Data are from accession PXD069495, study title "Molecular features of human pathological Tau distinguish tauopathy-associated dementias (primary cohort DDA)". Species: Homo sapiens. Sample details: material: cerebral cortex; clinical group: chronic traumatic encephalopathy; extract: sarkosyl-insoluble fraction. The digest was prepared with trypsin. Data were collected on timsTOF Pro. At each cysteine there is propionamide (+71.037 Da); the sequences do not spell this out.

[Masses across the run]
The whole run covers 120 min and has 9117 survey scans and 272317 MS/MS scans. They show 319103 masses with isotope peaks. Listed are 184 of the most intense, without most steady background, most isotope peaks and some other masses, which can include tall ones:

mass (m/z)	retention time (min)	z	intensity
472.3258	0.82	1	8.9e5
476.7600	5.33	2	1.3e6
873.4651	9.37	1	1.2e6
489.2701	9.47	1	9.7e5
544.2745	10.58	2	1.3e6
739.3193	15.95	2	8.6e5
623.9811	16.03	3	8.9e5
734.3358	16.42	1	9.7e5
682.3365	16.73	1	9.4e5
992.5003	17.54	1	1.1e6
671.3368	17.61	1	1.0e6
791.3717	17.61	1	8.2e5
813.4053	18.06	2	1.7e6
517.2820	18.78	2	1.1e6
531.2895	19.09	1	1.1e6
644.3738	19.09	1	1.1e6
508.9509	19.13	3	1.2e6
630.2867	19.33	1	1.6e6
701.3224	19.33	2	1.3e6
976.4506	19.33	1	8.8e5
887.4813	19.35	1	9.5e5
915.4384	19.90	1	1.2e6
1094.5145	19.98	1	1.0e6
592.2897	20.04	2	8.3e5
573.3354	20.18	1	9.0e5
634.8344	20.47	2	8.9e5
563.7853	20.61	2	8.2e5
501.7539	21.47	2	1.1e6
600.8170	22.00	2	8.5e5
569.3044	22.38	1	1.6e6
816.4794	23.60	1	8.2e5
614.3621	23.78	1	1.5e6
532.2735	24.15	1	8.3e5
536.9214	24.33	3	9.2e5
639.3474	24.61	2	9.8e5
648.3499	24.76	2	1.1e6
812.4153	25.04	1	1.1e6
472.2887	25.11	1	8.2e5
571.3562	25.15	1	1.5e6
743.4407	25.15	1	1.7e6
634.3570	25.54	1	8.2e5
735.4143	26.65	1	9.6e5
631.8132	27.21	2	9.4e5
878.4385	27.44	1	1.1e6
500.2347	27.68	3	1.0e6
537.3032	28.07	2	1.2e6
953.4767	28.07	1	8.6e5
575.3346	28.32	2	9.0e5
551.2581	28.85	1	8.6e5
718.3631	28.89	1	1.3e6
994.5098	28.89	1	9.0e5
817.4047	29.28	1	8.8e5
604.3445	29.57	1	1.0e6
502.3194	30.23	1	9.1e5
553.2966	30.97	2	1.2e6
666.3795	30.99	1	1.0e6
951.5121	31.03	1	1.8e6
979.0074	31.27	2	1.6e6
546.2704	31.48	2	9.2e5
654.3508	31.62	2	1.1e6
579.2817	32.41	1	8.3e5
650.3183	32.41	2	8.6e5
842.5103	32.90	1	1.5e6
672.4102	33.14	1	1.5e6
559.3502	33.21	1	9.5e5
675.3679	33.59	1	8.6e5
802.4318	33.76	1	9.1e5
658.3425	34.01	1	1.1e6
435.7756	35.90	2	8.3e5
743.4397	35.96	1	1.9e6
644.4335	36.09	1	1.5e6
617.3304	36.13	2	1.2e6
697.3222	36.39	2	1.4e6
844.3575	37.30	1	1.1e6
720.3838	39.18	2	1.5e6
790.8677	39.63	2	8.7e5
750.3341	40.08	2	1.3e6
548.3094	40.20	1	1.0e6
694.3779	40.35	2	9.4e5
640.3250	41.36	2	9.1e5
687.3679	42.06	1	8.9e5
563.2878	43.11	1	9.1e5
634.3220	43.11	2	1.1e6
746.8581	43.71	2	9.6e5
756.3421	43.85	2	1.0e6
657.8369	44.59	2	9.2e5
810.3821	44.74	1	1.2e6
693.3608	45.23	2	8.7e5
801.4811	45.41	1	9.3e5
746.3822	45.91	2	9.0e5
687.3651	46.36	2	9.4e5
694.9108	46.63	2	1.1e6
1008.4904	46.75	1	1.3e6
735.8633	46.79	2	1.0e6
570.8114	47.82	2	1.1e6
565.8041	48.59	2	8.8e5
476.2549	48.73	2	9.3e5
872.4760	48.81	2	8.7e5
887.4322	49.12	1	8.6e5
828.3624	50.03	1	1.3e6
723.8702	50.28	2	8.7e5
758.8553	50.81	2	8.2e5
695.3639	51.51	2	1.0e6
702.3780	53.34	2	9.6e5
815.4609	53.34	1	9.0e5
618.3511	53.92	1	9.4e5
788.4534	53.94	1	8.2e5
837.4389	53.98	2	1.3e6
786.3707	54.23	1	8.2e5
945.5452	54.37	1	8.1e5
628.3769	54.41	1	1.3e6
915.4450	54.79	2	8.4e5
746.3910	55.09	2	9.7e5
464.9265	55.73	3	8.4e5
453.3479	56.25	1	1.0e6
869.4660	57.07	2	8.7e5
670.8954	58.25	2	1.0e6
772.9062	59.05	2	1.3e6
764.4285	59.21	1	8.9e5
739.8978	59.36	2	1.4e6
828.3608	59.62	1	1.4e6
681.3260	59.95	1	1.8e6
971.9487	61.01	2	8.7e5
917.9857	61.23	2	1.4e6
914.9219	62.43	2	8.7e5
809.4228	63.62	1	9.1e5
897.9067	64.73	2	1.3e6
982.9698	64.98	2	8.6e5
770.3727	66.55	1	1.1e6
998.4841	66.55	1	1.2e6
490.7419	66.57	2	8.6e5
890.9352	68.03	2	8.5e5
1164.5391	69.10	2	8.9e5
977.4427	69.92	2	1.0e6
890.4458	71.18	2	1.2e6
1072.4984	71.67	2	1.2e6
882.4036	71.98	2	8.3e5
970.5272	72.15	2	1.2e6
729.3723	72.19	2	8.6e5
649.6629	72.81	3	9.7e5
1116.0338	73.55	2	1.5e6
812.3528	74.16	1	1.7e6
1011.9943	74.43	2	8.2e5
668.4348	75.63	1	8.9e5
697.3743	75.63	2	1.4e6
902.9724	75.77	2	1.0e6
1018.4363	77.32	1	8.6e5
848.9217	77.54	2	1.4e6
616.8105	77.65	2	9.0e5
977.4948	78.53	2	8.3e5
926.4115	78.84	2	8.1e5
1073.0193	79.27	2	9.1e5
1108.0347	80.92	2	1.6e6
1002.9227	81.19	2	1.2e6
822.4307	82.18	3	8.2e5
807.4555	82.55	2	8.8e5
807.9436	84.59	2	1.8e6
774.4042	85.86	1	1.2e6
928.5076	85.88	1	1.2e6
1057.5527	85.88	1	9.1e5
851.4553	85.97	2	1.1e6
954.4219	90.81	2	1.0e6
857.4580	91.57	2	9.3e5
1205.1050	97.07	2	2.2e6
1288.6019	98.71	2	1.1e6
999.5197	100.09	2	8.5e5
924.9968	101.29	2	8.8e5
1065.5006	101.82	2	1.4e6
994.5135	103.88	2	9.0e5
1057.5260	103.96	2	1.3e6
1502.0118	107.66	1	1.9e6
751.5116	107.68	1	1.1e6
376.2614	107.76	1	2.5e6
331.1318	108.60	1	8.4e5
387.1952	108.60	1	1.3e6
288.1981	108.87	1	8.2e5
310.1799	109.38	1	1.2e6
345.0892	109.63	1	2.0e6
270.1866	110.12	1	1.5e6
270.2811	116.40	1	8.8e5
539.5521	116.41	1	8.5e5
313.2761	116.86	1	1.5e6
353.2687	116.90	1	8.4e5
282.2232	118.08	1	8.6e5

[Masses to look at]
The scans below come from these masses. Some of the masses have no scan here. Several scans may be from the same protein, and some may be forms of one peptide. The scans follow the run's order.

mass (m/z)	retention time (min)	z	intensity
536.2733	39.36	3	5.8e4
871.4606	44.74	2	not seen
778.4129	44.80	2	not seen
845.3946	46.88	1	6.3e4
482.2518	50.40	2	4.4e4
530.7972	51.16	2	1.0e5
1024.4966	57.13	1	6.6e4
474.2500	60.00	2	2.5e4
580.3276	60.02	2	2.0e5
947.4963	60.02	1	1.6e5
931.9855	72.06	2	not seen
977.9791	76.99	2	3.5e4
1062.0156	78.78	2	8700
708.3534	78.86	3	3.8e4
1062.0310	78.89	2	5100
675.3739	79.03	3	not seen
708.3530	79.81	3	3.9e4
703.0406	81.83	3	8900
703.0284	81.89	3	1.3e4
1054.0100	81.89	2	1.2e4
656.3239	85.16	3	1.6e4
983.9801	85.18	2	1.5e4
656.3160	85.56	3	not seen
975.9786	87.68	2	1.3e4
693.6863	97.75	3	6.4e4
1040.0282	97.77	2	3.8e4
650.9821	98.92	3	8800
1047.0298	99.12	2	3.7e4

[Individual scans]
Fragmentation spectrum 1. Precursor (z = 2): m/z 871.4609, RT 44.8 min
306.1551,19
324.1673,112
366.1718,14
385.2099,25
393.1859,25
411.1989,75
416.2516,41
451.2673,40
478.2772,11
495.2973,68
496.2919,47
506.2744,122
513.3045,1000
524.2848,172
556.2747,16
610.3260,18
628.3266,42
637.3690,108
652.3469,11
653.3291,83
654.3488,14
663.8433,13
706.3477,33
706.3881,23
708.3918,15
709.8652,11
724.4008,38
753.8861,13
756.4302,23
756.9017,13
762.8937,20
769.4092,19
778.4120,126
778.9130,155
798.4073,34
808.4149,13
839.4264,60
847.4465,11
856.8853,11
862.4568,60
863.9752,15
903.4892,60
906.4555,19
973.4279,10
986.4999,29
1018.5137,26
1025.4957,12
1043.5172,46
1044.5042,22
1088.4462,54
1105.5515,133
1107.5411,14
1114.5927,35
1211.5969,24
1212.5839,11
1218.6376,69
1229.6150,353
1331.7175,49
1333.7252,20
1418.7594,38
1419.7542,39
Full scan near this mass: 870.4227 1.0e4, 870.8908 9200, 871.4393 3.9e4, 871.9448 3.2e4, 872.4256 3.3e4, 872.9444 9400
Sequence: SVHSLISDFKDPPTAK (secure, 99%)
Protein: Syntaxin-binding protein 1 (STXBP1, P61764)
Explained peaks:
m/z 513.3045: y5
m/z 1229.6150: b11
m/z 524.2848: b5
m/z 778.9130: y14++ isotope
m/z 1105.5515: y10
m/z 778.4120: y14++
m/z 506.2744: b5-H2O
m/z 324.1673: b3
m/z 637.3690: b6
m/z 411.1989: b4
m/z 1218.6376: y11
m/z 495.2973: y5-H2O
m/z 903.4892: y8
m/z 839.4264: b8
m/z 862.4568: p-H2O++
m/z 1331.7175: y12
m/z 496.2919: a5
m/z 628.3266: y6
m/z 416.2516: y4
m/z 451.2673: HSLI internal
m/z 1419.7542: y13 isotope
m/z 724.4008: b7
m/z 1418.7594: y13
m/z 1114.5927: b10
m/z 798.4073: b15++
m/z 986.4999: b9
m/z 1018.5137: y9
m/z 393.1859: b4-H2O
m/z 1211.5969: b11-H2O
m/z 756.4302: y7
m/z 706.3881: b7-H2O
m/z 762.8937: b14++
m/z 306.1551: b3-H2O
m/z 769.4092: y14-H2O++
m/z 610.3260: y6-H2O
m/z 753.8861: b14-H2O++
m/z 663.8433: b12++
m/z 1212.5839: b11-NH3

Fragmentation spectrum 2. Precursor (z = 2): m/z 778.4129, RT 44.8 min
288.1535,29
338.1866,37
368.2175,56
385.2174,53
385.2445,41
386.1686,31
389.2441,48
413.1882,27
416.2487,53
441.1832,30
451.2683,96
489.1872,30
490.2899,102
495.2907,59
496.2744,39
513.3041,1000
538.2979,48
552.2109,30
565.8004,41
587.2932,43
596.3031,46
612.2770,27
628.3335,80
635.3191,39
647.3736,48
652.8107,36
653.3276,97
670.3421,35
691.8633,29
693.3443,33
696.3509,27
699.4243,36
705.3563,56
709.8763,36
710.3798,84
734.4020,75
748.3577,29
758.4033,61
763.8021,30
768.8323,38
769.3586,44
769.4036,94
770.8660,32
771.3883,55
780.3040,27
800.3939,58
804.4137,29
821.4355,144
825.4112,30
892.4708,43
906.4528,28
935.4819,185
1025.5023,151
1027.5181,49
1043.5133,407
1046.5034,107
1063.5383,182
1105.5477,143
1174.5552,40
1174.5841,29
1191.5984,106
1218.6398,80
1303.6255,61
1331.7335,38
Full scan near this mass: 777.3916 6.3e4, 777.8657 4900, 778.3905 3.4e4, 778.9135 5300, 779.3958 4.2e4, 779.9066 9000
Relative to scan 1, this peptide measures about 186.10 Da lighter. The peaks in common include scan 1's y4, y5, y6, y10, y11 and y12. Shifted by that mass: that scan's b5 to 338.1866 (b3 here), b6 to 451.2683 (b4 here), b7 to 538.2979 (b5 here), b8 to 653.3276 (b6 here), b9 to 800.3939 (b7 here).
Sequence: HSLISDFKDPPTAK (secure, 99%)
Protein: Syntaxin-binding protein 1 (STXBP1, P61764)
Explained peaks:
m/z 513.3041: y5
m/z 1043.5133: b9
m/z 1025.5023: b9-H2O
m/z 1105.5477: y10
m/z 653.3276: b6
m/z 451.2683: b4
m/z 769.4036: p-H2O++
m/z 628.3335: y6
m/z 1218.6398: y11
m/z 495.2907: y5-H2O
m/z 800.3939: b7
m/z 705.3563: b13++
m/z 416.2487: y4
m/z 538.2979: b5
m/z 635.3191: b6-H2O
m/z 496.2744: y5-NH3
m/z 1331.7335: y12
m/z 338.1866: b3
m/z 709.8763: y13++
m/z 696.3509: b13-H2O++

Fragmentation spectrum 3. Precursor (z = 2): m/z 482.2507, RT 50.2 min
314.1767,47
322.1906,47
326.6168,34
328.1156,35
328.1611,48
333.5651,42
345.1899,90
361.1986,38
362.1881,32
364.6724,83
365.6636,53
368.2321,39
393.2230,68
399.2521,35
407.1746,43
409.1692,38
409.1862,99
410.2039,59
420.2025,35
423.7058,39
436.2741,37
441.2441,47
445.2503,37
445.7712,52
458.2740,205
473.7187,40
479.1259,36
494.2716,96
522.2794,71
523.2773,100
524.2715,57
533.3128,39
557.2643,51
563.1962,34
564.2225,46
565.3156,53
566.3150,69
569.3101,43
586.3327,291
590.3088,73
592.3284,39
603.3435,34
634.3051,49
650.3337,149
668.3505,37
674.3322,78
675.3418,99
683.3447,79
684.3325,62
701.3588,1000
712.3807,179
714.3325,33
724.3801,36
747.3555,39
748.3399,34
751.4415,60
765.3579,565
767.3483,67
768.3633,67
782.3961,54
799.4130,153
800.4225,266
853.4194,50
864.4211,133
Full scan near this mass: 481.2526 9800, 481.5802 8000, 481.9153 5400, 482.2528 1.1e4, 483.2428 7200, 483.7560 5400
Sequence: VVDQLSM[Oxidation]R (secure, 99%)
Protein: Syntaxin-binding protein 1 (STXBP1, P61764)
Explained peaks:
m/z 701.3588: y6-CH4SO
m/z 765.3579: y6
m/z 586.3327: y5-CH4SO
m/z 458.2740: y4-CH4SO
m/z 650.3337: y5
m/z 864.4211: y7
m/z 409.1862: y3
m/z 345.1899: y3-CH4SO
m/z 522.2794: y4
m/z 314.1767: b3
m/z 423.7058: y7-H2O++
m/z 747.3555: y6-H2O
m/z 748.3399: y6-NH3

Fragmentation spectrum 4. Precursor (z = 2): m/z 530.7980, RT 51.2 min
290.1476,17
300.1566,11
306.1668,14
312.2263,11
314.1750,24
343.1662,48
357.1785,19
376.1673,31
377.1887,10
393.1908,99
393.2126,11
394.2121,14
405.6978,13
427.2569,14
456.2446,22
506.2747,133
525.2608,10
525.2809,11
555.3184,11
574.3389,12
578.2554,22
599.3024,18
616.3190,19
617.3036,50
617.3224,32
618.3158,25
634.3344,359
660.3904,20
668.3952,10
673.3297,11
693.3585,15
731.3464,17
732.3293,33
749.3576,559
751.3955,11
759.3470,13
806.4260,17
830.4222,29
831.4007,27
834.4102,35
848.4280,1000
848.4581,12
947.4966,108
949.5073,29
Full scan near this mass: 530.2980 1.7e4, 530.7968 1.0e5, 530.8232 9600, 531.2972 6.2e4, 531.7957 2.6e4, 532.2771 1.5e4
Sequence: LVVDQLSMR (secure, 99%)
Protein: Syntaxin-binding protein 1 (STXBP1, P61764)
Explained peaks:
m/z 848.4280: y7
m/z 749.3576: y6
m/z 634.3344: y5
m/z 506.2747: y4
m/z 947.4966: y8
m/z 393.1908: y3
m/z 617.3036: y5-NH3
m/z 732.3293: y6-NH3
m/z 376.1673: y3-NH3
m/z 830.4222: y7-H2O
m/z 831.4007: y7-NH3
m/z 456.2446: VDQL internal
m/z 357.1785: DQL internal
m/z 616.3190: y5-H2O
m/z 731.3464: y6-H2O
m/z 427.2569: b4
m/z 555.3184: b5
m/z 312.2263: b3
m/z 668.3952: b6

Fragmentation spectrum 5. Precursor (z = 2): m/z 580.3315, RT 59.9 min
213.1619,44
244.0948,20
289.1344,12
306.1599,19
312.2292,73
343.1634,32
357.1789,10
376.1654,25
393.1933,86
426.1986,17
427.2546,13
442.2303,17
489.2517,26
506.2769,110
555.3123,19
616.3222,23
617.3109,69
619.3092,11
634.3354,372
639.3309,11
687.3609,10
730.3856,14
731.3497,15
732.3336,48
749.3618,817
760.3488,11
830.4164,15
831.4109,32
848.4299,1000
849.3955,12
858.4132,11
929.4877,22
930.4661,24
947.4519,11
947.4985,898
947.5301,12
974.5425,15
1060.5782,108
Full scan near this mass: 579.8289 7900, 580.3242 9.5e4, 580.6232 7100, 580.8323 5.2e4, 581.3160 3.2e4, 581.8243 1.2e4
Against scan 4, the neutral mass is about 99.07 Da heavier. Shared peaks include scan 4's y3, y4, y5, y6, y7 and y8.
Sequence: VLVVDQLSMR (secure, 99%)
Protein: Syntaxin-binding protein 1 (STXBP1, P61764)
Explained peaks:
m/z 848.4299: y7
m/z 947.4985: y8
m/z 749.3618: y6
m/z 634.3354: y5
m/z 506.2769: y4
m/z 1060.5782: y9
m/z 393.1933: y3
m/z 312.2292: b3
m/z 617.3109: y5-NH3
m/z 732.3336: y6-NH3
m/z 213.1619: b2
m/z 831.4109: y7-NH3
m/z 343.1634: VDQ internal
m/z 489.2517: y4-NH3
m/z 376.1654: y3-NH3
m/z 930.4661: y8-NH3
m/z 616.3222: y5-H2O
m/z 929.4877: y8-H2O
m/z 244.0948: DQ internal
m/z 306.1599: y2
m/z 442.2303: VVDQ internal
m/z 830.4164: y7-H2O
m/z 731.3497: y6-H2O
m/z 427.2546: LVVD internal
m/z 289.1344: y2-NH3
m/z 357.1789: DQL internal

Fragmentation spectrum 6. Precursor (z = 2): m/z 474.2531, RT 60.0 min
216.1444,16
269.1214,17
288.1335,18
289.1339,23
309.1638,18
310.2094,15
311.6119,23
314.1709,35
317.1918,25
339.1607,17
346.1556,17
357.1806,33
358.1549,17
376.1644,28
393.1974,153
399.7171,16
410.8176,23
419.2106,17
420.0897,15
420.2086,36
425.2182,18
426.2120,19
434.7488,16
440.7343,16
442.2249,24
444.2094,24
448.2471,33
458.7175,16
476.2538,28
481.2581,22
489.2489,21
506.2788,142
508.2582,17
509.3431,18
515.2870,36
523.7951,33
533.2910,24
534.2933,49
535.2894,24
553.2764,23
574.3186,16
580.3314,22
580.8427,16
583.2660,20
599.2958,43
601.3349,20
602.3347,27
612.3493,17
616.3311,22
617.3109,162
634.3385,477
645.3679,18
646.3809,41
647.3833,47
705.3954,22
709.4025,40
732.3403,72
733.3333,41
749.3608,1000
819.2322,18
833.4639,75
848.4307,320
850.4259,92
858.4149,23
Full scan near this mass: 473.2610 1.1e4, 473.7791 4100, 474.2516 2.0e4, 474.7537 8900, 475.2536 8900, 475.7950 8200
Relative to scan 3, the neutral mass is about 16.00 Da lighter. Shared peaks include that scan's b3. Shifted by that mass: scan 3's y3 to 393.1974, y4 to 506.2788, y5 to 634.3385, y6 to 749.3608, y7 to 848.4307.
Sequence: VVDQLSMR (secure, 99%)
Protein: Syntaxin-binding protein 1 (STXBP1, P61764)
Explained peaks:
m/z 749.3608: y6
m/z 634.3385: y5
m/z 848.4307: y7
m/z 617.3109: y5-NH3
m/z 393.1974: y3
m/z 506.2788: y4
m/z 732.3403: y6-NH3
m/z 314.1709: b3
m/z 376.1644: y3-NH3
m/z 442.2249: b4
m/z 444.2094: DQLS internal
m/z 289.1339: y2-NH3
m/z 616.3311: y5-H2O
m/z 489.2489: y4-NH3

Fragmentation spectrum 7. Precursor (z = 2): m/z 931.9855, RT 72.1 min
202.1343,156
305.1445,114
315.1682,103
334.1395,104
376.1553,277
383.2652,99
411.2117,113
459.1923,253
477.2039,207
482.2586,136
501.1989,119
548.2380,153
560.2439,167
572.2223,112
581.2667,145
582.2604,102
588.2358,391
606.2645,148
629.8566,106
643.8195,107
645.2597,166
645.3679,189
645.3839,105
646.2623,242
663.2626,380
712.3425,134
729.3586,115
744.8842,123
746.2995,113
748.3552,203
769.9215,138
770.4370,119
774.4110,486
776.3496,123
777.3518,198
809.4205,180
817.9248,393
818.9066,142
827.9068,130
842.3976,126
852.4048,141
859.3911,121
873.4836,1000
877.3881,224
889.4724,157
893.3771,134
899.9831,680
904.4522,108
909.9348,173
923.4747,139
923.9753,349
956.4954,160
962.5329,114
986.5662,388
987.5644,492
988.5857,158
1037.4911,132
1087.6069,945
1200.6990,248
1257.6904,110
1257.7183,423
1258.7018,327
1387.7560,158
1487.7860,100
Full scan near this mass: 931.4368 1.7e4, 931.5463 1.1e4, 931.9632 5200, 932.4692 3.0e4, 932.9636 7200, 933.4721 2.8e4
Sequence: DIM[Oxidation]TEGITIVEDINKR (secure, 99%)
Protein: Syntaxin-binding protein 1 (STXBP1, P61764)
Explained peaks:
m/z 873.4836: y7
m/z 1087.6069: y9
m/z 899.9831: p-CH4SO++
m/z 774.4110: y6
m/z 1257.7183: y11
m/z 817.9248: y14++
m/z 588.2358: b5-H2O
m/z 986.5662: y8
m/z 663.2626: b6
m/z 376.1553: b3
m/z 459.1923: b4-H2O
m/z 1200.6990: y10
m/z 877.3881: b8
m/z 477.2039: b4
m/z 748.3552: a7
m/z 645.3679: y5
m/z 809.4205: y14-NH3++
m/z 645.2597: b6-H2O
m/z 923.4747: p-NH3++
m/z 776.3496: b7
m/z 859.3911: b8-H2O
m/z 1487.7860: y13

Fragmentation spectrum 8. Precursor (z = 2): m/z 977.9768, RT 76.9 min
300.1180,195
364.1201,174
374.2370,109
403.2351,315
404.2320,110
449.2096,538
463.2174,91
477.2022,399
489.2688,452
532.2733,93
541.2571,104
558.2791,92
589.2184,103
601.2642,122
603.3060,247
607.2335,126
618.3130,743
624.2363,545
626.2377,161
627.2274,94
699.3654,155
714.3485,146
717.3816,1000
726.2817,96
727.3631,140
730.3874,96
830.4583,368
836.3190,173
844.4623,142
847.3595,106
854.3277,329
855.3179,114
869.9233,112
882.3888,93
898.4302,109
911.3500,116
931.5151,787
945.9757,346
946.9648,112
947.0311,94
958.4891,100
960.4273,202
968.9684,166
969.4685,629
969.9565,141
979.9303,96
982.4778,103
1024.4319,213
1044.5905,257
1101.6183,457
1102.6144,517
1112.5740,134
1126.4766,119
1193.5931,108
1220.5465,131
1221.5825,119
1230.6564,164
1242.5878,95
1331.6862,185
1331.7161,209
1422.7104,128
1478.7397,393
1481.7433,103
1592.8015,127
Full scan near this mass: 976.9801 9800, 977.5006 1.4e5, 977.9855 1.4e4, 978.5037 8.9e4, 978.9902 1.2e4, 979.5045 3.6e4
Sequence: M[Oxidation]TDIM[Oxidation]TEGITIVEDINK (secure, 99%)
Protein: Syntaxin-binding protein 1 (STXBP1, P61764)
Explained peaks:
m/z 717.3816: y6
m/z 931.5151: y8
m/z 618.3130: y5
m/z 969.4685: p-NH3++
m/z 624.2363: b5
m/z 449.2096: a4
m/z 1102.6144: y10 isotope
m/z 1101.6183: y10
m/z 489.2688: y4
m/z 477.2022: b4
m/z 1478.7397: y13
m/z 830.4583: y7
m/z 945.9757: p-CH4SO++
m/z 854.3277: b7
m/z 1044.5905: y9
m/z 1024.4319: b9
m/z 1331.7161: y12
m/z 300.1180: b3-CH4SO
m/z 364.1201: b3
m/z 836.3190: b7-H2O
m/z 968.9684: p-H2O++
m/z 1230.6564: y11
m/z 699.3654: y6-H2O
m/z 1220.5465: b11-H2O
m/z 911.3500: b8
m/z 374.2370: y3

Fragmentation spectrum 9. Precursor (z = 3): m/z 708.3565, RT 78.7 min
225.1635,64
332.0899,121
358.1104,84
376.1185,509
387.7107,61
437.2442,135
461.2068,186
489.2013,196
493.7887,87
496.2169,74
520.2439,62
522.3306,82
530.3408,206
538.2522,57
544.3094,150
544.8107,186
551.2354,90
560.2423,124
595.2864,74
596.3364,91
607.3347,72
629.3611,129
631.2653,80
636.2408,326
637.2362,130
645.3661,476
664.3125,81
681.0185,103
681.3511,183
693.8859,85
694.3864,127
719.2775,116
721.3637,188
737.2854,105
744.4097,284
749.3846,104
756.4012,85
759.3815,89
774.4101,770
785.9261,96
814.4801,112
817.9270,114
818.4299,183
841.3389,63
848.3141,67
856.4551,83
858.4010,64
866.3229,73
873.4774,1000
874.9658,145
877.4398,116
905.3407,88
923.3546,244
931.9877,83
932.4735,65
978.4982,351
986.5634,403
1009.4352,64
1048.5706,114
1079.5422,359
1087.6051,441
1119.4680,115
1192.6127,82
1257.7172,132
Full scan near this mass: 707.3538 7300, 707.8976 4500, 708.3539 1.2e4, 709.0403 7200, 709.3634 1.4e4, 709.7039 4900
Relative to scan 7, this peptide measures about 260.09 Da heavier. Shared peaks include that scan's y5, y6, y7, y8, y9, y11 and y14++. Moved by the same mass: scan 7's b3 to 636.2408 (b5 here), b4 to 737.2854 (b6 here), b6 to 923.3546 (b8 here).
Sequence: [Formyl]-MTDIM[Oxidation]TEGITIVEDINKR (favoured, 75%)
Protein: Syntaxin-binding protein 1 (STXBP1, P61764), if the peptide is right
Explained peaks:
m/z 873.4774: y7
m/z 774.4101: y6
m/z 376.1185: b3
m/z 645.3661: y5
m/z 1087.6051: y9
m/z 986.5634: y8
m/z 636.2408: b5
m/z 744.4097: y13++
m/z 923.3546: b8
m/z 530.3408: y4
m/z 489.2013: b4
m/z 461.2068: a4
m/z 544.8107: y9++ isotope
m/z 818.4299: y14++ isotope
m/z 544.3094: y9++
m/z 437.2442: y7++
m/z 1257.7172: y11
m/z 629.3611: y11++
m/z 694.3864: y12++ isotope
m/z 719.2775: b6-H2O
m/z 1119.4680: b10-H2O
m/z 817.9270: y14++
m/z 737.2854: b6
m/z 785.9261: y14-CH4SO++
m/z 905.3407: b8-H2O
m/z 493.7887: y8++
m/z 693.8859: y12++
m/z 756.4012: y6-H2O
m/z 358.1104: b3-H2O
m/z 856.4551: y7-NH3
m/z 931.9877: y16++
m/z 866.3229: b7
m/z 848.3141: b7-H2O
m/z 387.7107: y6++

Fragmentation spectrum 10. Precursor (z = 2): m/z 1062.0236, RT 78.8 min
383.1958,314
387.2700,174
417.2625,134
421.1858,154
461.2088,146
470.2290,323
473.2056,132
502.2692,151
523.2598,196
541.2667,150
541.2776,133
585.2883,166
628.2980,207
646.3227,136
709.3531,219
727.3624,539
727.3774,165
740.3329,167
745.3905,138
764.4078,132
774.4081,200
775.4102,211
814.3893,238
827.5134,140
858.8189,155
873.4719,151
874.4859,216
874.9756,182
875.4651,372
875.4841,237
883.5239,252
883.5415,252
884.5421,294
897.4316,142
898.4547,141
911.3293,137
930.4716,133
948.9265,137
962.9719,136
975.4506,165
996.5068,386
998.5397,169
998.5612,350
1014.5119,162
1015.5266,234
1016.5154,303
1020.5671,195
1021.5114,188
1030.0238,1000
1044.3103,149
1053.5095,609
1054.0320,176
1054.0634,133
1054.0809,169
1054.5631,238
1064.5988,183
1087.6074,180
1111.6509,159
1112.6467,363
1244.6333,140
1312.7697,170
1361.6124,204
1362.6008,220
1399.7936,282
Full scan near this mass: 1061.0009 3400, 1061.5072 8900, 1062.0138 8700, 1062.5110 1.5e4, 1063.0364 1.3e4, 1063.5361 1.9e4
Sequence: unidentified

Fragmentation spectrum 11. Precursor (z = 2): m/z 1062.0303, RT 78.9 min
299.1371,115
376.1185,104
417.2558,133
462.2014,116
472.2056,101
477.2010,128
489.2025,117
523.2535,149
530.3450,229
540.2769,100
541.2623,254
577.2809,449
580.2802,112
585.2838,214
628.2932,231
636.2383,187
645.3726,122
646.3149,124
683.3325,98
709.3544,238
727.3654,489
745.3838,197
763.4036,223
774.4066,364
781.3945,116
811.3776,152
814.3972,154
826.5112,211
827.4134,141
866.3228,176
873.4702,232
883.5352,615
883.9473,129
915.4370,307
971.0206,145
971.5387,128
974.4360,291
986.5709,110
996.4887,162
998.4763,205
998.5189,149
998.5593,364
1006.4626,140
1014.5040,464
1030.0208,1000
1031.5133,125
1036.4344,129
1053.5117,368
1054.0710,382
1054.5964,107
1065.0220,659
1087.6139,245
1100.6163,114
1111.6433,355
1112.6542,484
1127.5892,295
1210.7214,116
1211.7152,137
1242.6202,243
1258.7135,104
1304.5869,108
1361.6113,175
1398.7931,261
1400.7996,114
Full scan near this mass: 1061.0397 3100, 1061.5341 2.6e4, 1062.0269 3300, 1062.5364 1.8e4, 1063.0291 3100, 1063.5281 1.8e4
Relative to scan 7, this peptide measures about 260.09 Da heavier. The peaks in common include scan 7's y5, y6, y7, y8 and y9. Moved by the same mass: that scan's b3 to 636.2383 (b5 here), b7 to 1036.4344 (b9 here).
Sequence: [Formyl]-MTDIM[Oxidation]TEGITIVEDINKR (favoured, 75%) or MT[Formyl]DIM[Oxidation]TEGITIVEDINKR (outside chance, 10%)
Protein: Syntaxin-binding protein 1 (STXBP1, P61764)
Explained peaks (best match):
m/z 1030.0208: p-CH4SO++
m/z 1053.5117: p-NH3++
m/z 774.4066: y6
m/z 1087.6139: y9
m/z 873.4702: y7
m/z 530.3450: y4
m/z 636.2383: b5
m/z 866.3228: b7
m/z 417.2558: y3
m/z 1036.4344: b9
m/z 645.3726: y5
m/z 489.2025: b4
m/z 986.5709: y8
m/z 376.1185: b3

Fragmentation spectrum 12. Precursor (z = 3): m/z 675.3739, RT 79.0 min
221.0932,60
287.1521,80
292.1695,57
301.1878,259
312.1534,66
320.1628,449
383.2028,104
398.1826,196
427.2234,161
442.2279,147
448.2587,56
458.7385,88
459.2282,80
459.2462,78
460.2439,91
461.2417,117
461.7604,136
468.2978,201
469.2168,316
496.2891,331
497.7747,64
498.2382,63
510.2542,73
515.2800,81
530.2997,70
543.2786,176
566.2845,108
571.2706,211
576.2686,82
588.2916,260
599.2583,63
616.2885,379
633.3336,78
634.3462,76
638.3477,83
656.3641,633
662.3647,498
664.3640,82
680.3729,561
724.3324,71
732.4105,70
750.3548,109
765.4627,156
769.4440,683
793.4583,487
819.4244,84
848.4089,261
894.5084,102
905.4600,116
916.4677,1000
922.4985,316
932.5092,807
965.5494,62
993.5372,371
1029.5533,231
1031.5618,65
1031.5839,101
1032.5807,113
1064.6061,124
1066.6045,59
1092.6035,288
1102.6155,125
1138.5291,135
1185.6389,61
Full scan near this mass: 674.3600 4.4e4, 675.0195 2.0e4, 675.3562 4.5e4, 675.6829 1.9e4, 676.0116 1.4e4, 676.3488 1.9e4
Sequence: REPLPSLEAVYLIT[Dehydrated]PSEK (uncertain, 45%) or REPLPSLEAVYLITPS[Dehydrated]EK (outside chance, 25%) or REPLPSLEAVYLITPSE[Dehydrated]K (outside chance, 15%)
Protein: Syntaxin-binding protein 1 (STXBP1, P61764)
Explained peaks (best match):
m/z 932.5092: y8
m/z 769.4440: y7
m/z 656.3641: y6
m/z 680.3729: b6
m/z 662.3647: b6-H2O
m/z 793.4583: b7
m/z 993.5372: b9
m/z 496.2891: b4
m/z 922.4985: b8
m/z 1092.6035: b10
m/z 543.2786: y5
m/z 765.4627: a7
m/z 442.2279: y4-H2O
m/z 461.7604: b8++
m/z 1102.6155: y10
m/z 1064.6061: a10
m/z 1032.5807: y9 isotope
m/z 383.2028: b3
m/z 894.5084: a8
m/z 1031.5839: y9
m/z 460.2439: y4
m/z 638.3477: y6-H2O
m/z 664.3640: y12-NH3++
m/z 732.4105: b13-H2O++

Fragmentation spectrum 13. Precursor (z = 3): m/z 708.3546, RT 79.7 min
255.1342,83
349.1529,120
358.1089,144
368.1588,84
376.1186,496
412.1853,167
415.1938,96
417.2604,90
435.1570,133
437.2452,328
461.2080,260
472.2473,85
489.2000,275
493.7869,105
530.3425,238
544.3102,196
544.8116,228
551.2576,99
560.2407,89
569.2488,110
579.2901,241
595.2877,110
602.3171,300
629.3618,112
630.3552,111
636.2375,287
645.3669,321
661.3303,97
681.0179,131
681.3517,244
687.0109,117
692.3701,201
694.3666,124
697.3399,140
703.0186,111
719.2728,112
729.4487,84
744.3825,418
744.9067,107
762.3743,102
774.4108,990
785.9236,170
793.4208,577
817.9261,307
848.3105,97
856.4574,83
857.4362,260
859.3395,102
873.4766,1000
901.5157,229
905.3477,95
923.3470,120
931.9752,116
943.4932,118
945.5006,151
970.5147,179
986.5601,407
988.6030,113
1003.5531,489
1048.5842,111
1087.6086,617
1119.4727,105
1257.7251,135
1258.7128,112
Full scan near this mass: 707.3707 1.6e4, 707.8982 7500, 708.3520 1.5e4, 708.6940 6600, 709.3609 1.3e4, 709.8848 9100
Relative to scan 7, the neutral mass is about 260.09 Da heavier. Recurring here: scan 7's y5, y6, y7, y8, y9, y11 and y14++. Shifted by that mass: that scan's b3 to 636.2375 (b5 here), b6 to 923.3470 (b8 here).
Sequence: [Formyl]-MTDIM[Oxidation]TEGITIVEDINKR (favoured, 80%) or MT[Formyl]DIM[Oxidation]TEGITIVEDINKR (outside chance, 5%)
Protein: Syntaxin-binding protein 1 (STXBP1, P61764)
Explained peaks (best match):
m/z 873.4766: y7
m/z 774.4108: y6
m/z 1087.6086: y9
m/z 376.1186: b3
m/z 986.5601: y8
m/z 437.2452: y7++
m/z 645.3669: y5
m/z 817.9261: y14++
m/z 636.2375: b5
m/z 489.2000: b4
m/z 461.2080: a4
m/z 530.3425: y4
m/z 544.8116: y9++ isotope
m/z 544.3102: y9++
m/z 785.9236: y14-CH4SO++
m/z 358.1089: b3-H2O
m/z 1257.7251: y11
m/z 435.1570: M[Oxidation]TEG internal
m/z 923.3470: b8
m/z 931.9752: y16++
m/z 719.2728: b6-H2O
m/z 629.3618: y11++
m/z 1119.4727: b10-H2O
m/z 493.7869: y8++
m/z 848.3105: b7-H2O
m/z 905.3477: b8-H2O
m/z 417.2604: y3
m/z 856.4574: y7-NH3

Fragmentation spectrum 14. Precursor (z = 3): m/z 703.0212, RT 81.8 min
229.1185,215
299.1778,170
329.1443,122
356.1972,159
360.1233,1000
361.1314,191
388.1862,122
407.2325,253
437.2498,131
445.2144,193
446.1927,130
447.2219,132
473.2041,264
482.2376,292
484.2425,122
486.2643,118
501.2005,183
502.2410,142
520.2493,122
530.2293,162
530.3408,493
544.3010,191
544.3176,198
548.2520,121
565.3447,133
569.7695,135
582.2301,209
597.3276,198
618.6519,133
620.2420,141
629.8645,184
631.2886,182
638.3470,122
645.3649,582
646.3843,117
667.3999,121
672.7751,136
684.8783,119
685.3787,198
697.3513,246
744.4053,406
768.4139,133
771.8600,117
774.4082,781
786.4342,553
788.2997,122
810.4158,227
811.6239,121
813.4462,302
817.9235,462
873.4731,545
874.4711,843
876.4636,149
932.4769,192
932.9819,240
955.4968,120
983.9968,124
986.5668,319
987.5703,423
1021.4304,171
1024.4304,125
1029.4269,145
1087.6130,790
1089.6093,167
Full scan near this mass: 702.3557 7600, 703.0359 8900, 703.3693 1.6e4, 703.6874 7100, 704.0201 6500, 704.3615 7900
Sequence: [Formyl]-MTDIMTEGITIVEDINKR (outside chance, 30%) or MT[Formyl]DIMTEGITIVEDINKR (outside chance, 5%)
Protein: Syntaxin-binding protein 1 (STXBP1, P61764), if the peptide is right
Explained peaks (best match):
m/z 1087.6130: y9
m/z 774.4082: y6
m/z 645.3649: y5
m/z 873.4731: y7
m/z 530.3408: y4
m/z 744.4053: y13++
m/z 986.5668: y8
m/z 697.3513: p-NH3+++
m/z 685.3787: y12-NH3++
m/z 544.3010: y9++
m/z 620.2420: b5
m/z 437.2498: y7++
m/z 684.8783: y12-H2O++

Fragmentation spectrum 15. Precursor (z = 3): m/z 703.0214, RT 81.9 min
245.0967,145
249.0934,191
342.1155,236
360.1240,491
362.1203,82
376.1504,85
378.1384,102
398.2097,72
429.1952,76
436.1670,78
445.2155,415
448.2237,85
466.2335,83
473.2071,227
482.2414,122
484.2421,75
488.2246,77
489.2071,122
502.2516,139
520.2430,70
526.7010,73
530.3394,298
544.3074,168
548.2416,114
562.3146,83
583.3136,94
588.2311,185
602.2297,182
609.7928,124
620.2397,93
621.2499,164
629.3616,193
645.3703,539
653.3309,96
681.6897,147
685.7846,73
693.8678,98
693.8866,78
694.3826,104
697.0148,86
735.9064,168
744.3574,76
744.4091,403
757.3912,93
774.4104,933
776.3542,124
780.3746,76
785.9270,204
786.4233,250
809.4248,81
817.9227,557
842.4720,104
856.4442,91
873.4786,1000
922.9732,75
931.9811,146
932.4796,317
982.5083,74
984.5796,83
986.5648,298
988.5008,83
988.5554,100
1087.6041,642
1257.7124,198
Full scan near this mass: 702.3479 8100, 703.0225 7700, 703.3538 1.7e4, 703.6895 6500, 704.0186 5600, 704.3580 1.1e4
Sequence: [Formyl]-MTDIMTEGITIVEDINKR (uncertain, 50%) or MT[Formyl]DIMTEGITIVEDINKR (uncertain, 40%)
Protein: Syntaxin-binding protein 1 (STXBP1, P61764)
Explained peaks (best match):
m/z 873.4786: y7
m/z 774.4104: y6
m/z 1087.6041: y9
m/z 645.3703: y5
m/z 744.4091: y13++
m/z 530.3394: y4
m/z 986.5648: y8
m/z 1257.7124: y11
m/z 629.3616: y11++
m/z 602.2297: b5-H2O
m/z 544.3074: y9++
m/z 735.9064: y13-NH3++
m/z 489.2071: b4
m/z 694.3826: y12++ isotope
m/z 620.2397: b5
m/z 757.3912: y6-NH3
m/z 856.4442: y7-NH3
m/z 697.0148: p-H2O+++
m/z 693.8866: y12++

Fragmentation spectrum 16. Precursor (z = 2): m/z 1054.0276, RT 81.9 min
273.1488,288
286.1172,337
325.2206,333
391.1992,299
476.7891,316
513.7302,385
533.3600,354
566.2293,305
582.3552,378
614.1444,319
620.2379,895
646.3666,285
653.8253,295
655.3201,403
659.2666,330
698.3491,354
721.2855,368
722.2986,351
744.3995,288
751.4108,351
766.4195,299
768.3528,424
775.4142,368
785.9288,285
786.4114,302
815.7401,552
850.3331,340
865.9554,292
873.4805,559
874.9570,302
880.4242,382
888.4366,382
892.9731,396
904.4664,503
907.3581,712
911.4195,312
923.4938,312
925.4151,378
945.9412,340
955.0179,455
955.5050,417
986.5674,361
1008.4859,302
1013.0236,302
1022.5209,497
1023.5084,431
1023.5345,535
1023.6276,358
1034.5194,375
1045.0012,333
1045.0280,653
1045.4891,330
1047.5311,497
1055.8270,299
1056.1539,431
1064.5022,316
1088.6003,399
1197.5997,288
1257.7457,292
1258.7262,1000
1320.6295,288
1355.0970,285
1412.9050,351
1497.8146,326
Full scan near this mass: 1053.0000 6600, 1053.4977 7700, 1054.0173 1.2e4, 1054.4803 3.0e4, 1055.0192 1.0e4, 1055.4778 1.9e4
Sequence: unknown

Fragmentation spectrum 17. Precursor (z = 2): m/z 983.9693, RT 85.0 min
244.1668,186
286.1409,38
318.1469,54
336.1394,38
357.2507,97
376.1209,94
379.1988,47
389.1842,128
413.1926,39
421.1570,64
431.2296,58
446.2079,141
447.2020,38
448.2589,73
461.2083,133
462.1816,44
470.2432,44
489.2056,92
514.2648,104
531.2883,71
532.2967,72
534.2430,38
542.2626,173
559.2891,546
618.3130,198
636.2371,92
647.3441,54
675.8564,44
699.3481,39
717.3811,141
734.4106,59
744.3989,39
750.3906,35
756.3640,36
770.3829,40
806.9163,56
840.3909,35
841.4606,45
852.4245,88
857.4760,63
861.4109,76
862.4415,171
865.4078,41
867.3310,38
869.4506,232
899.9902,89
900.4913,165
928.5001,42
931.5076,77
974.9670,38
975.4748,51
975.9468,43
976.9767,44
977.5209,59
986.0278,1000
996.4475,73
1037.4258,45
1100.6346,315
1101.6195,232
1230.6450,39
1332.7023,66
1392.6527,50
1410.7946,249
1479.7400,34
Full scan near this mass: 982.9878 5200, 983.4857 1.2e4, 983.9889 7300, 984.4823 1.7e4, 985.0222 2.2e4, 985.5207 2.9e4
Relative to scan 8, this peptide measures about 11.98 Da heavier. Recurring here: scan 8's y5, y6, y8, y10 and y11.
Sequence: [Formyl]-MTDIM[Oxidation]TEGITIVEDINK (probable, 85%)
Protein: Syntaxin-binding protein 1 (STXBP1, P61764)
Explained peaks:
m/z 1101.6195: y10
m/z 618.3130: y5
m/z 717.3811: y6
m/z 461.2083: a4
m/z 376.1209: b3
m/z 636.2371: b5
m/z 489.2056: b4
m/z 931.5076: y8
m/z 975.4748: p-NH3++
m/z 1230.6450: y11
m/z 974.9670: p-H2O++

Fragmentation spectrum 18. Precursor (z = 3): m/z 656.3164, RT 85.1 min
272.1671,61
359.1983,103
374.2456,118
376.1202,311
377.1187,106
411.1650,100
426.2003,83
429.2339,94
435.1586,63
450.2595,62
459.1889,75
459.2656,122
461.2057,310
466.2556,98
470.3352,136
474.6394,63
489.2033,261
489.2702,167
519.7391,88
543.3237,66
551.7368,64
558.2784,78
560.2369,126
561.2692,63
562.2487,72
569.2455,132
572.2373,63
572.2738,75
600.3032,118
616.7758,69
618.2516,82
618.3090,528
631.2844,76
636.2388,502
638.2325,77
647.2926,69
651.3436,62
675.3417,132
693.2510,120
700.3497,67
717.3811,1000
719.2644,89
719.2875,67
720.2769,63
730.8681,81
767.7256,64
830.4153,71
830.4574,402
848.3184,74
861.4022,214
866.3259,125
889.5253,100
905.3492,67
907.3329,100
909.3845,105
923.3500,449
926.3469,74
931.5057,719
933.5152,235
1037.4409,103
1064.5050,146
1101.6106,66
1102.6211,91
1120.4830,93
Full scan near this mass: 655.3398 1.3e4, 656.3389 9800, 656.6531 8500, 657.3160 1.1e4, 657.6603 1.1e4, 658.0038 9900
The same neutral mass as scan 17, at another charge and at about the same time. Recurring here: that scan's b3, b4, b5, y5, y6, y8 and y10.
Sequence: [Formyl]-MTDIM[Oxidation]TEGITIVEDINK (probable, 85%)
Protein: Syntaxin-binding protein 1 (STXBP1, P61764)
Explained peaks:
m/z 717.3811: y6
m/z 931.5057: y8
m/z 618.3090: y5
m/z 636.2388: b5
m/z 923.3500: b8
m/z 830.4574: y7
m/z 376.1202: b3
m/z 461.2057: a4
m/z 489.2033: b4
m/z 489.2702: y4
m/z 866.3259: b7
m/z 374.2456: y3
m/z 600.3032: y5-H2O
m/z 359.1983: y6++
m/z 466.2556: y8++
m/z 1102.6211: y10 isotope
m/z 719.2644: b6-H2O
m/z 730.8681: y13-H2O++
m/z 848.3184: b7-H2O
m/z 905.3492: b8-H2O
m/z 700.3497: y6-NH3
m/z 1101.6106: y10
m/z 435.1586: M[Oxidation]TEG internal
m/z 572.2373: b5-CH4SO

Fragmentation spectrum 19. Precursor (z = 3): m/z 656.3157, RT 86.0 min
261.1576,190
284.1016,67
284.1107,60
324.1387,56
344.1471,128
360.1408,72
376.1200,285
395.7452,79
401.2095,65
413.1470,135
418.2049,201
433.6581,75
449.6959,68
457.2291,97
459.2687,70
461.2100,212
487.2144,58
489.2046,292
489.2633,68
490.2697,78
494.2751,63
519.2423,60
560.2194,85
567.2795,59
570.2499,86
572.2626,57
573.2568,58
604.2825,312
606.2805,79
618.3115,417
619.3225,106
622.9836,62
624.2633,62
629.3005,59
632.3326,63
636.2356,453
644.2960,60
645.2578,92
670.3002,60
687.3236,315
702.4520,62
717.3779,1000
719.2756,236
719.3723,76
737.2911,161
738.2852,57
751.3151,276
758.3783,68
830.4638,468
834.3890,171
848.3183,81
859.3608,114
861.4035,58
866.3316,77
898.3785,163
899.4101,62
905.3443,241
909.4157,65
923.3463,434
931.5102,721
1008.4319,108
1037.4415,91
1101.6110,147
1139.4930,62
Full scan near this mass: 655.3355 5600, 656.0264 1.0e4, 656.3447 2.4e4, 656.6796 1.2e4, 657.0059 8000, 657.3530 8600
Same neutral mass as scan 17, at another charge. The peaks in common include that scan's b3, b4, b5, y5, y6, y8 and y10.
Sequence: [Formyl]-MTDIM[Oxidation]TEGITIVEDINK (favoured, 80%)
Protein: Syntaxin-binding protein 1 (STXBP1, P61764), if the peptide is right
Explained peaks:
m/z 717.3779: y6
m/z 931.5102: y8
m/z 830.4638: y7
m/z 636.2356: b5
m/z 923.3463: b8
m/z 618.3115: y5
m/z 489.2046: b4
m/z 376.1200: b3
m/z 905.3443: b8-H2O
m/z 719.2756: b6-H2O
m/z 461.2100: a4
m/z 261.1576: y2
m/z 737.2911: b6
m/z 1101.6110: y10
m/z 344.1471: VED internal
m/z 457.2291: IVED internal
m/z 848.3183: b7-H2O
m/z 866.3316: b7
m/z 489.2633: y4

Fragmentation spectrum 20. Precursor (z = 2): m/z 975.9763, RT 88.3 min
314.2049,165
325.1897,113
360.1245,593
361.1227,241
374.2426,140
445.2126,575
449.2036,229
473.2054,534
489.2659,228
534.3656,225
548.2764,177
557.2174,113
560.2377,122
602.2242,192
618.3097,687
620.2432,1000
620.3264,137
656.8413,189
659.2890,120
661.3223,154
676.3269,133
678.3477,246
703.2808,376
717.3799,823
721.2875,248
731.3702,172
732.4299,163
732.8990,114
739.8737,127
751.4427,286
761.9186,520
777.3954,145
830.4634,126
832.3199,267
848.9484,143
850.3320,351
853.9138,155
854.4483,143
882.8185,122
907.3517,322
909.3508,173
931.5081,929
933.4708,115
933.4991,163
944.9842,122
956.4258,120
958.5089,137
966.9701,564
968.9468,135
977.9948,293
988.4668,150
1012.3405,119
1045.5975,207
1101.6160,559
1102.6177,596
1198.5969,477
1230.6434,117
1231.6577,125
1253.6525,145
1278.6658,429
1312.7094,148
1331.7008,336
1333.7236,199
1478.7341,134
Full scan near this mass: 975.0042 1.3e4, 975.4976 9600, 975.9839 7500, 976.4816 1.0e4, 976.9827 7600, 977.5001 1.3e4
Relative to scan 17, the neutral mass is about 15.99 Da lighter. Recurring here: scan 17's y5, y6, y8, y10 and y11. Shifted by that mass: scan 17's b5 to 620.2432.
Sequence: [Formyl]-MTDIMTEGITIVEDINK (favoured, 65%) or MT[Formyl]DIMTEGITIVEDINK (outside chance, 5%)
Protein: Syntaxin-binding protein 1 (STXBP1, P61764), if the peptide is right
Explained peaks (best match):
m/z 620.2432: b5
m/z 931.5081: y8
m/z 717.3799: y6
m/z 618.3097: y5
m/z 1102.6177: y10 isotope
m/z 966.9701: p-H2O++
m/z 1101.6160: y10
m/z 703.2808: b6-H2O
m/z 850.3320: b7
m/z 1331.7008: y12
m/z 907.3517: b8
m/z 832.3199: b7-H2O
m/z 721.2875: b6
m/z 489.2659: y4
m/z 602.2242: b5-H2O
m/z 314.2049: TIV internal
m/z 374.2426: y3
m/z 830.4634: y7
m/z 1230.6434: y11

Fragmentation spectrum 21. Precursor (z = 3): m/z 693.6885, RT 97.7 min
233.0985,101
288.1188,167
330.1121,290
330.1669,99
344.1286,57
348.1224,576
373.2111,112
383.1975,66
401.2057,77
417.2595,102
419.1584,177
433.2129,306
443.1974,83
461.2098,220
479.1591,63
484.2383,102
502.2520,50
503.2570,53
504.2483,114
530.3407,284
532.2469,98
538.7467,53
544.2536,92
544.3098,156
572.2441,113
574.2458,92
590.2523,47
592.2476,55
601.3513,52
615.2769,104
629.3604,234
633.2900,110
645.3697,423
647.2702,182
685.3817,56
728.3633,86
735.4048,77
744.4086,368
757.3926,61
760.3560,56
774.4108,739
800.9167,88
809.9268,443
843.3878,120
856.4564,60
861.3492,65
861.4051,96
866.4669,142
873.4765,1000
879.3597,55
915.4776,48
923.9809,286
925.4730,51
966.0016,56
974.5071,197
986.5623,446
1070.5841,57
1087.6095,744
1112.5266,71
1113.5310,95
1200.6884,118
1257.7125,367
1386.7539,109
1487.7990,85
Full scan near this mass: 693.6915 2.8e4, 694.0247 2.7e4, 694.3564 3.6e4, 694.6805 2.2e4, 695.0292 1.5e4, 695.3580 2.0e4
Relative to scan 7, the neutral mass is about 216.09 Da heavier. Shared peaks include scan 7's y5, y6, y7, y8, y9, y10, y11 and y13. Moved by the same mass: that scan's b3 to 592.2476 (b5 here), b6 to 879.3597 (b8 here).
Sequence: MTDIMTEGITIVEDINKR (secure, 99%)
Protein: Syntaxin-binding protein 1 (STXBP1, P61764)
Explained peaks:
m/z 873.4765: y7
m/z 1087.6095: y9
m/z 774.4108: y6
m/z 348.1224: b3
m/z 986.5623: y8
m/z 809.9268: y14++
m/z 645.3697: y5
m/z 744.4086: y13++
m/z 1257.7125: y11
m/z 433.2129: a4
m/z 330.1121: b3-H2O
m/z 923.9809: y16++
m/z 530.3407: y4
m/z 629.3604: y11++
m/z 461.2098: b4
m/z 974.5071: y17++
m/z 419.1584: MTEG internal
m/z 288.1188: TEG internal
m/z 544.3098: y9++
m/z 866.4669: y15++
m/z 1200.6884: y10
m/z 1386.7539: y12
m/z 417.2595: y3
m/z 233.0985: b2
m/z 330.1669: TDI internal
m/z 800.9167: y14-H2O++
m/z 1487.7990: y13
m/z 443.1974: b4-H2O
m/z 401.2057: TEGI internal
m/z 735.4048: y13-H2O++
m/z 861.3492: b8-H2O
m/z 757.3926: y6-NH3
m/z 856.4564: y7-NH3
m/z 1070.5841: y9-NH3
m/z 966.0016: y17-NH3++
m/z 879.3597: b8
m/z 592.2476: b5
m/z 915.4776: y16-NH3++

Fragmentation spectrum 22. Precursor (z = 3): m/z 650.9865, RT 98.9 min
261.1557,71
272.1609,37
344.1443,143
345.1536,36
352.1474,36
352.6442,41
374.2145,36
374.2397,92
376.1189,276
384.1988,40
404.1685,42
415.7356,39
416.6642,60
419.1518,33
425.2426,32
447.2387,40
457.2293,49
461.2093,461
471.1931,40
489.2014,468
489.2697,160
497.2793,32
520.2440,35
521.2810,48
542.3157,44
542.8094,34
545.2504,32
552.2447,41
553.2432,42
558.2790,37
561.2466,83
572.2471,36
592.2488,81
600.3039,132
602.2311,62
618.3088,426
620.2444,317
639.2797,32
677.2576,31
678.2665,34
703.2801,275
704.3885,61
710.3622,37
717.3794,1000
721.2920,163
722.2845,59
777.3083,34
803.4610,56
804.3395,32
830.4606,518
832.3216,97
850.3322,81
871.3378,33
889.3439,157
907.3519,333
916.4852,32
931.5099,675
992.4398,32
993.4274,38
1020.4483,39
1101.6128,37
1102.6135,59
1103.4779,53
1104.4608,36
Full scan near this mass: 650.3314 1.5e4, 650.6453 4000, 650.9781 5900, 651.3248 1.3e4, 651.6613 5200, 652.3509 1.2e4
Relative to scan 17, the neutral mass is about 15.99 Da lighter. The peaks in common include that scan's b3, b4, y5, y6, y8 and y10. Moved by the same mass: that scan's b5 to 620.2444.
Sequence: [Formyl]-MTDIMTEGITIVEDINK (favoured, 75%)
Protein: Syntaxin-binding protein 1 (STXBP1, P61764), if the peptide is right
Explained peaks:
m/z 717.3794: y6
m/z 931.5099: y8
m/z 830.4606: y7
m/z 489.2014: b4
m/z 461.2093: a4
m/z 618.3088: y5
m/z 907.3519: b8
m/z 620.2444: b5
m/z 376.1189: b3
m/z 703.2801: b6-H2O
m/z 721.2920: b6
m/z 489.2697: y4
m/z 889.3439: b8-H2O
m/z 344.1443: VED internal
m/z 600.3039: y5-H2O
m/z 832.3216: b7-H2O
m/z 374.2397: y3
m/z 850.3322: b7
m/z 592.2488: a5
m/z 261.1557: y2
m/z 602.2311: b5-H2O
m/z 1103.4779: b10-H2O
m/z 457.2293: IVED internal
m/z 471.1931: b4-H2O
m/z 415.7356: y7++
m/z 1020.4483: b9
m/z 1101.6128: y10
m/z 272.1609: GIT internal
m/z 992.4398: a9

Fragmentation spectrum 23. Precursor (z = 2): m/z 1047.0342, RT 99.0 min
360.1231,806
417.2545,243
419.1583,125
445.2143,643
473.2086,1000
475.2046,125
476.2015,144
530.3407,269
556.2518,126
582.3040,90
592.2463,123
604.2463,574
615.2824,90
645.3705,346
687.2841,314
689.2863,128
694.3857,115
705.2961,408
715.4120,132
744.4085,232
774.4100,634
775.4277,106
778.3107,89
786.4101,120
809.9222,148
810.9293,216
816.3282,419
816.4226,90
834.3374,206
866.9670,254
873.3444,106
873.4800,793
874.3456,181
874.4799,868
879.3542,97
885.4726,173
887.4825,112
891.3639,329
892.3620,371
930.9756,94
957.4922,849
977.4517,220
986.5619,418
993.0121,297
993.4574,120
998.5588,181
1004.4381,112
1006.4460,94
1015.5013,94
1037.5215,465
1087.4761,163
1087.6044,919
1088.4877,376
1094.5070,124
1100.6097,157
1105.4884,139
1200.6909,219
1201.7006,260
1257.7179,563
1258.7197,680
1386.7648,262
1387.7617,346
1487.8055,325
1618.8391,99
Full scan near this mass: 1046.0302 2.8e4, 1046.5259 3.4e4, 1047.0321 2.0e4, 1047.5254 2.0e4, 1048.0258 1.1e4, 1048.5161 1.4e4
Sequence: no confident match

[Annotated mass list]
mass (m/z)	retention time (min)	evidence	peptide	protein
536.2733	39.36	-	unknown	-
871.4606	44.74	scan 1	SVHSLISDFKDPPTAK	STXBP1
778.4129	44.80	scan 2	HSLISDFKDPPTAK	STXBP1
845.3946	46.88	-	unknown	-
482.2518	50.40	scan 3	VVDQLSM[Oxidation]R	STXBP1
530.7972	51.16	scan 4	LVVDQLSMR	STXBP1
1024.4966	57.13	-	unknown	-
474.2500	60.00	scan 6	VVDQLSMR	STXBP1
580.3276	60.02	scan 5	VLVVDQLSMR	STXBP1
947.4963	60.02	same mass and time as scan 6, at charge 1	VVDQLSMR	STXBP1
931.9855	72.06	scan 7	DIM[Oxidation]TEGITIVEDINKR	STXBP1
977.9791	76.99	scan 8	M[Oxidation]TDIM[Oxidation]TEGITIVEDINK	STXBP1
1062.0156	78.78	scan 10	unknown	-
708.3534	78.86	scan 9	[Formyl]-MTDIM[Oxidation]TEGITIVEDINKR (uncertain)	STXBP1, if the peptide is right
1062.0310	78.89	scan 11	[Formyl]-MTDIM[Oxidation]TEGITIVEDINKR (site uncertain)	STXBP1
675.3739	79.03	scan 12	REPLPSLEAVYLIT[Dehydrated]PSEK (site uncertain)	STXBP1
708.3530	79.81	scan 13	[Formyl]-MTDIM[Oxidation]TEGITIVEDINKR (site uncertain)	STXBP1
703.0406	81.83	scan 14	[Formyl]-MTDIMTEGITIVEDINKR (only a guess)	STXBP1, if the peptide is right
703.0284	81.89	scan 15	[Formyl]-MTDIMTEGITIVEDINKR (site uncertain)	STXBP1
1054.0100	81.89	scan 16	unknown	-
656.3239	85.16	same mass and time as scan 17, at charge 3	[Formyl]-MTDIM[Oxidation]TEGITIVEDINK	STXBP1
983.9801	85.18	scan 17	[Formyl]-MTDIM[Oxidation]TEGITIVEDINK	STXBP1
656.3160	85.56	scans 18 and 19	[Formyl]-MTDIM[Oxidation]TEGITIVEDINK	STXBP1
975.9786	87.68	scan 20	[Formyl]-MTDIMTEGITIVEDINK (uncertain)	STXBP1, if the peptide is right
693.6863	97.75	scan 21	MTDIMTEGITIVEDINKR	STXBP1
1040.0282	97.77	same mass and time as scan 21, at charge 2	MTDIMTEGITIVEDINKR	STXBP1
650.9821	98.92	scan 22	[Formyl]-MTDIMTEGITIVEDINK (uncertain)	STXBP1, if the peptide is right
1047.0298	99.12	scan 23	unknown	-

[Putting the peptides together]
- Scans 1, 2, 3, 4, 5, 6, 7, 8, 11, 12, 13, 15, 17, 18 and 21: 9 peptides of Syntaxin-binding protein 1 (STXBP1, P61764). These scans cover residues 30-39 and 47-98 of its 594 residues. Scans 9, 14, 19, 20 and 22 may belong here too.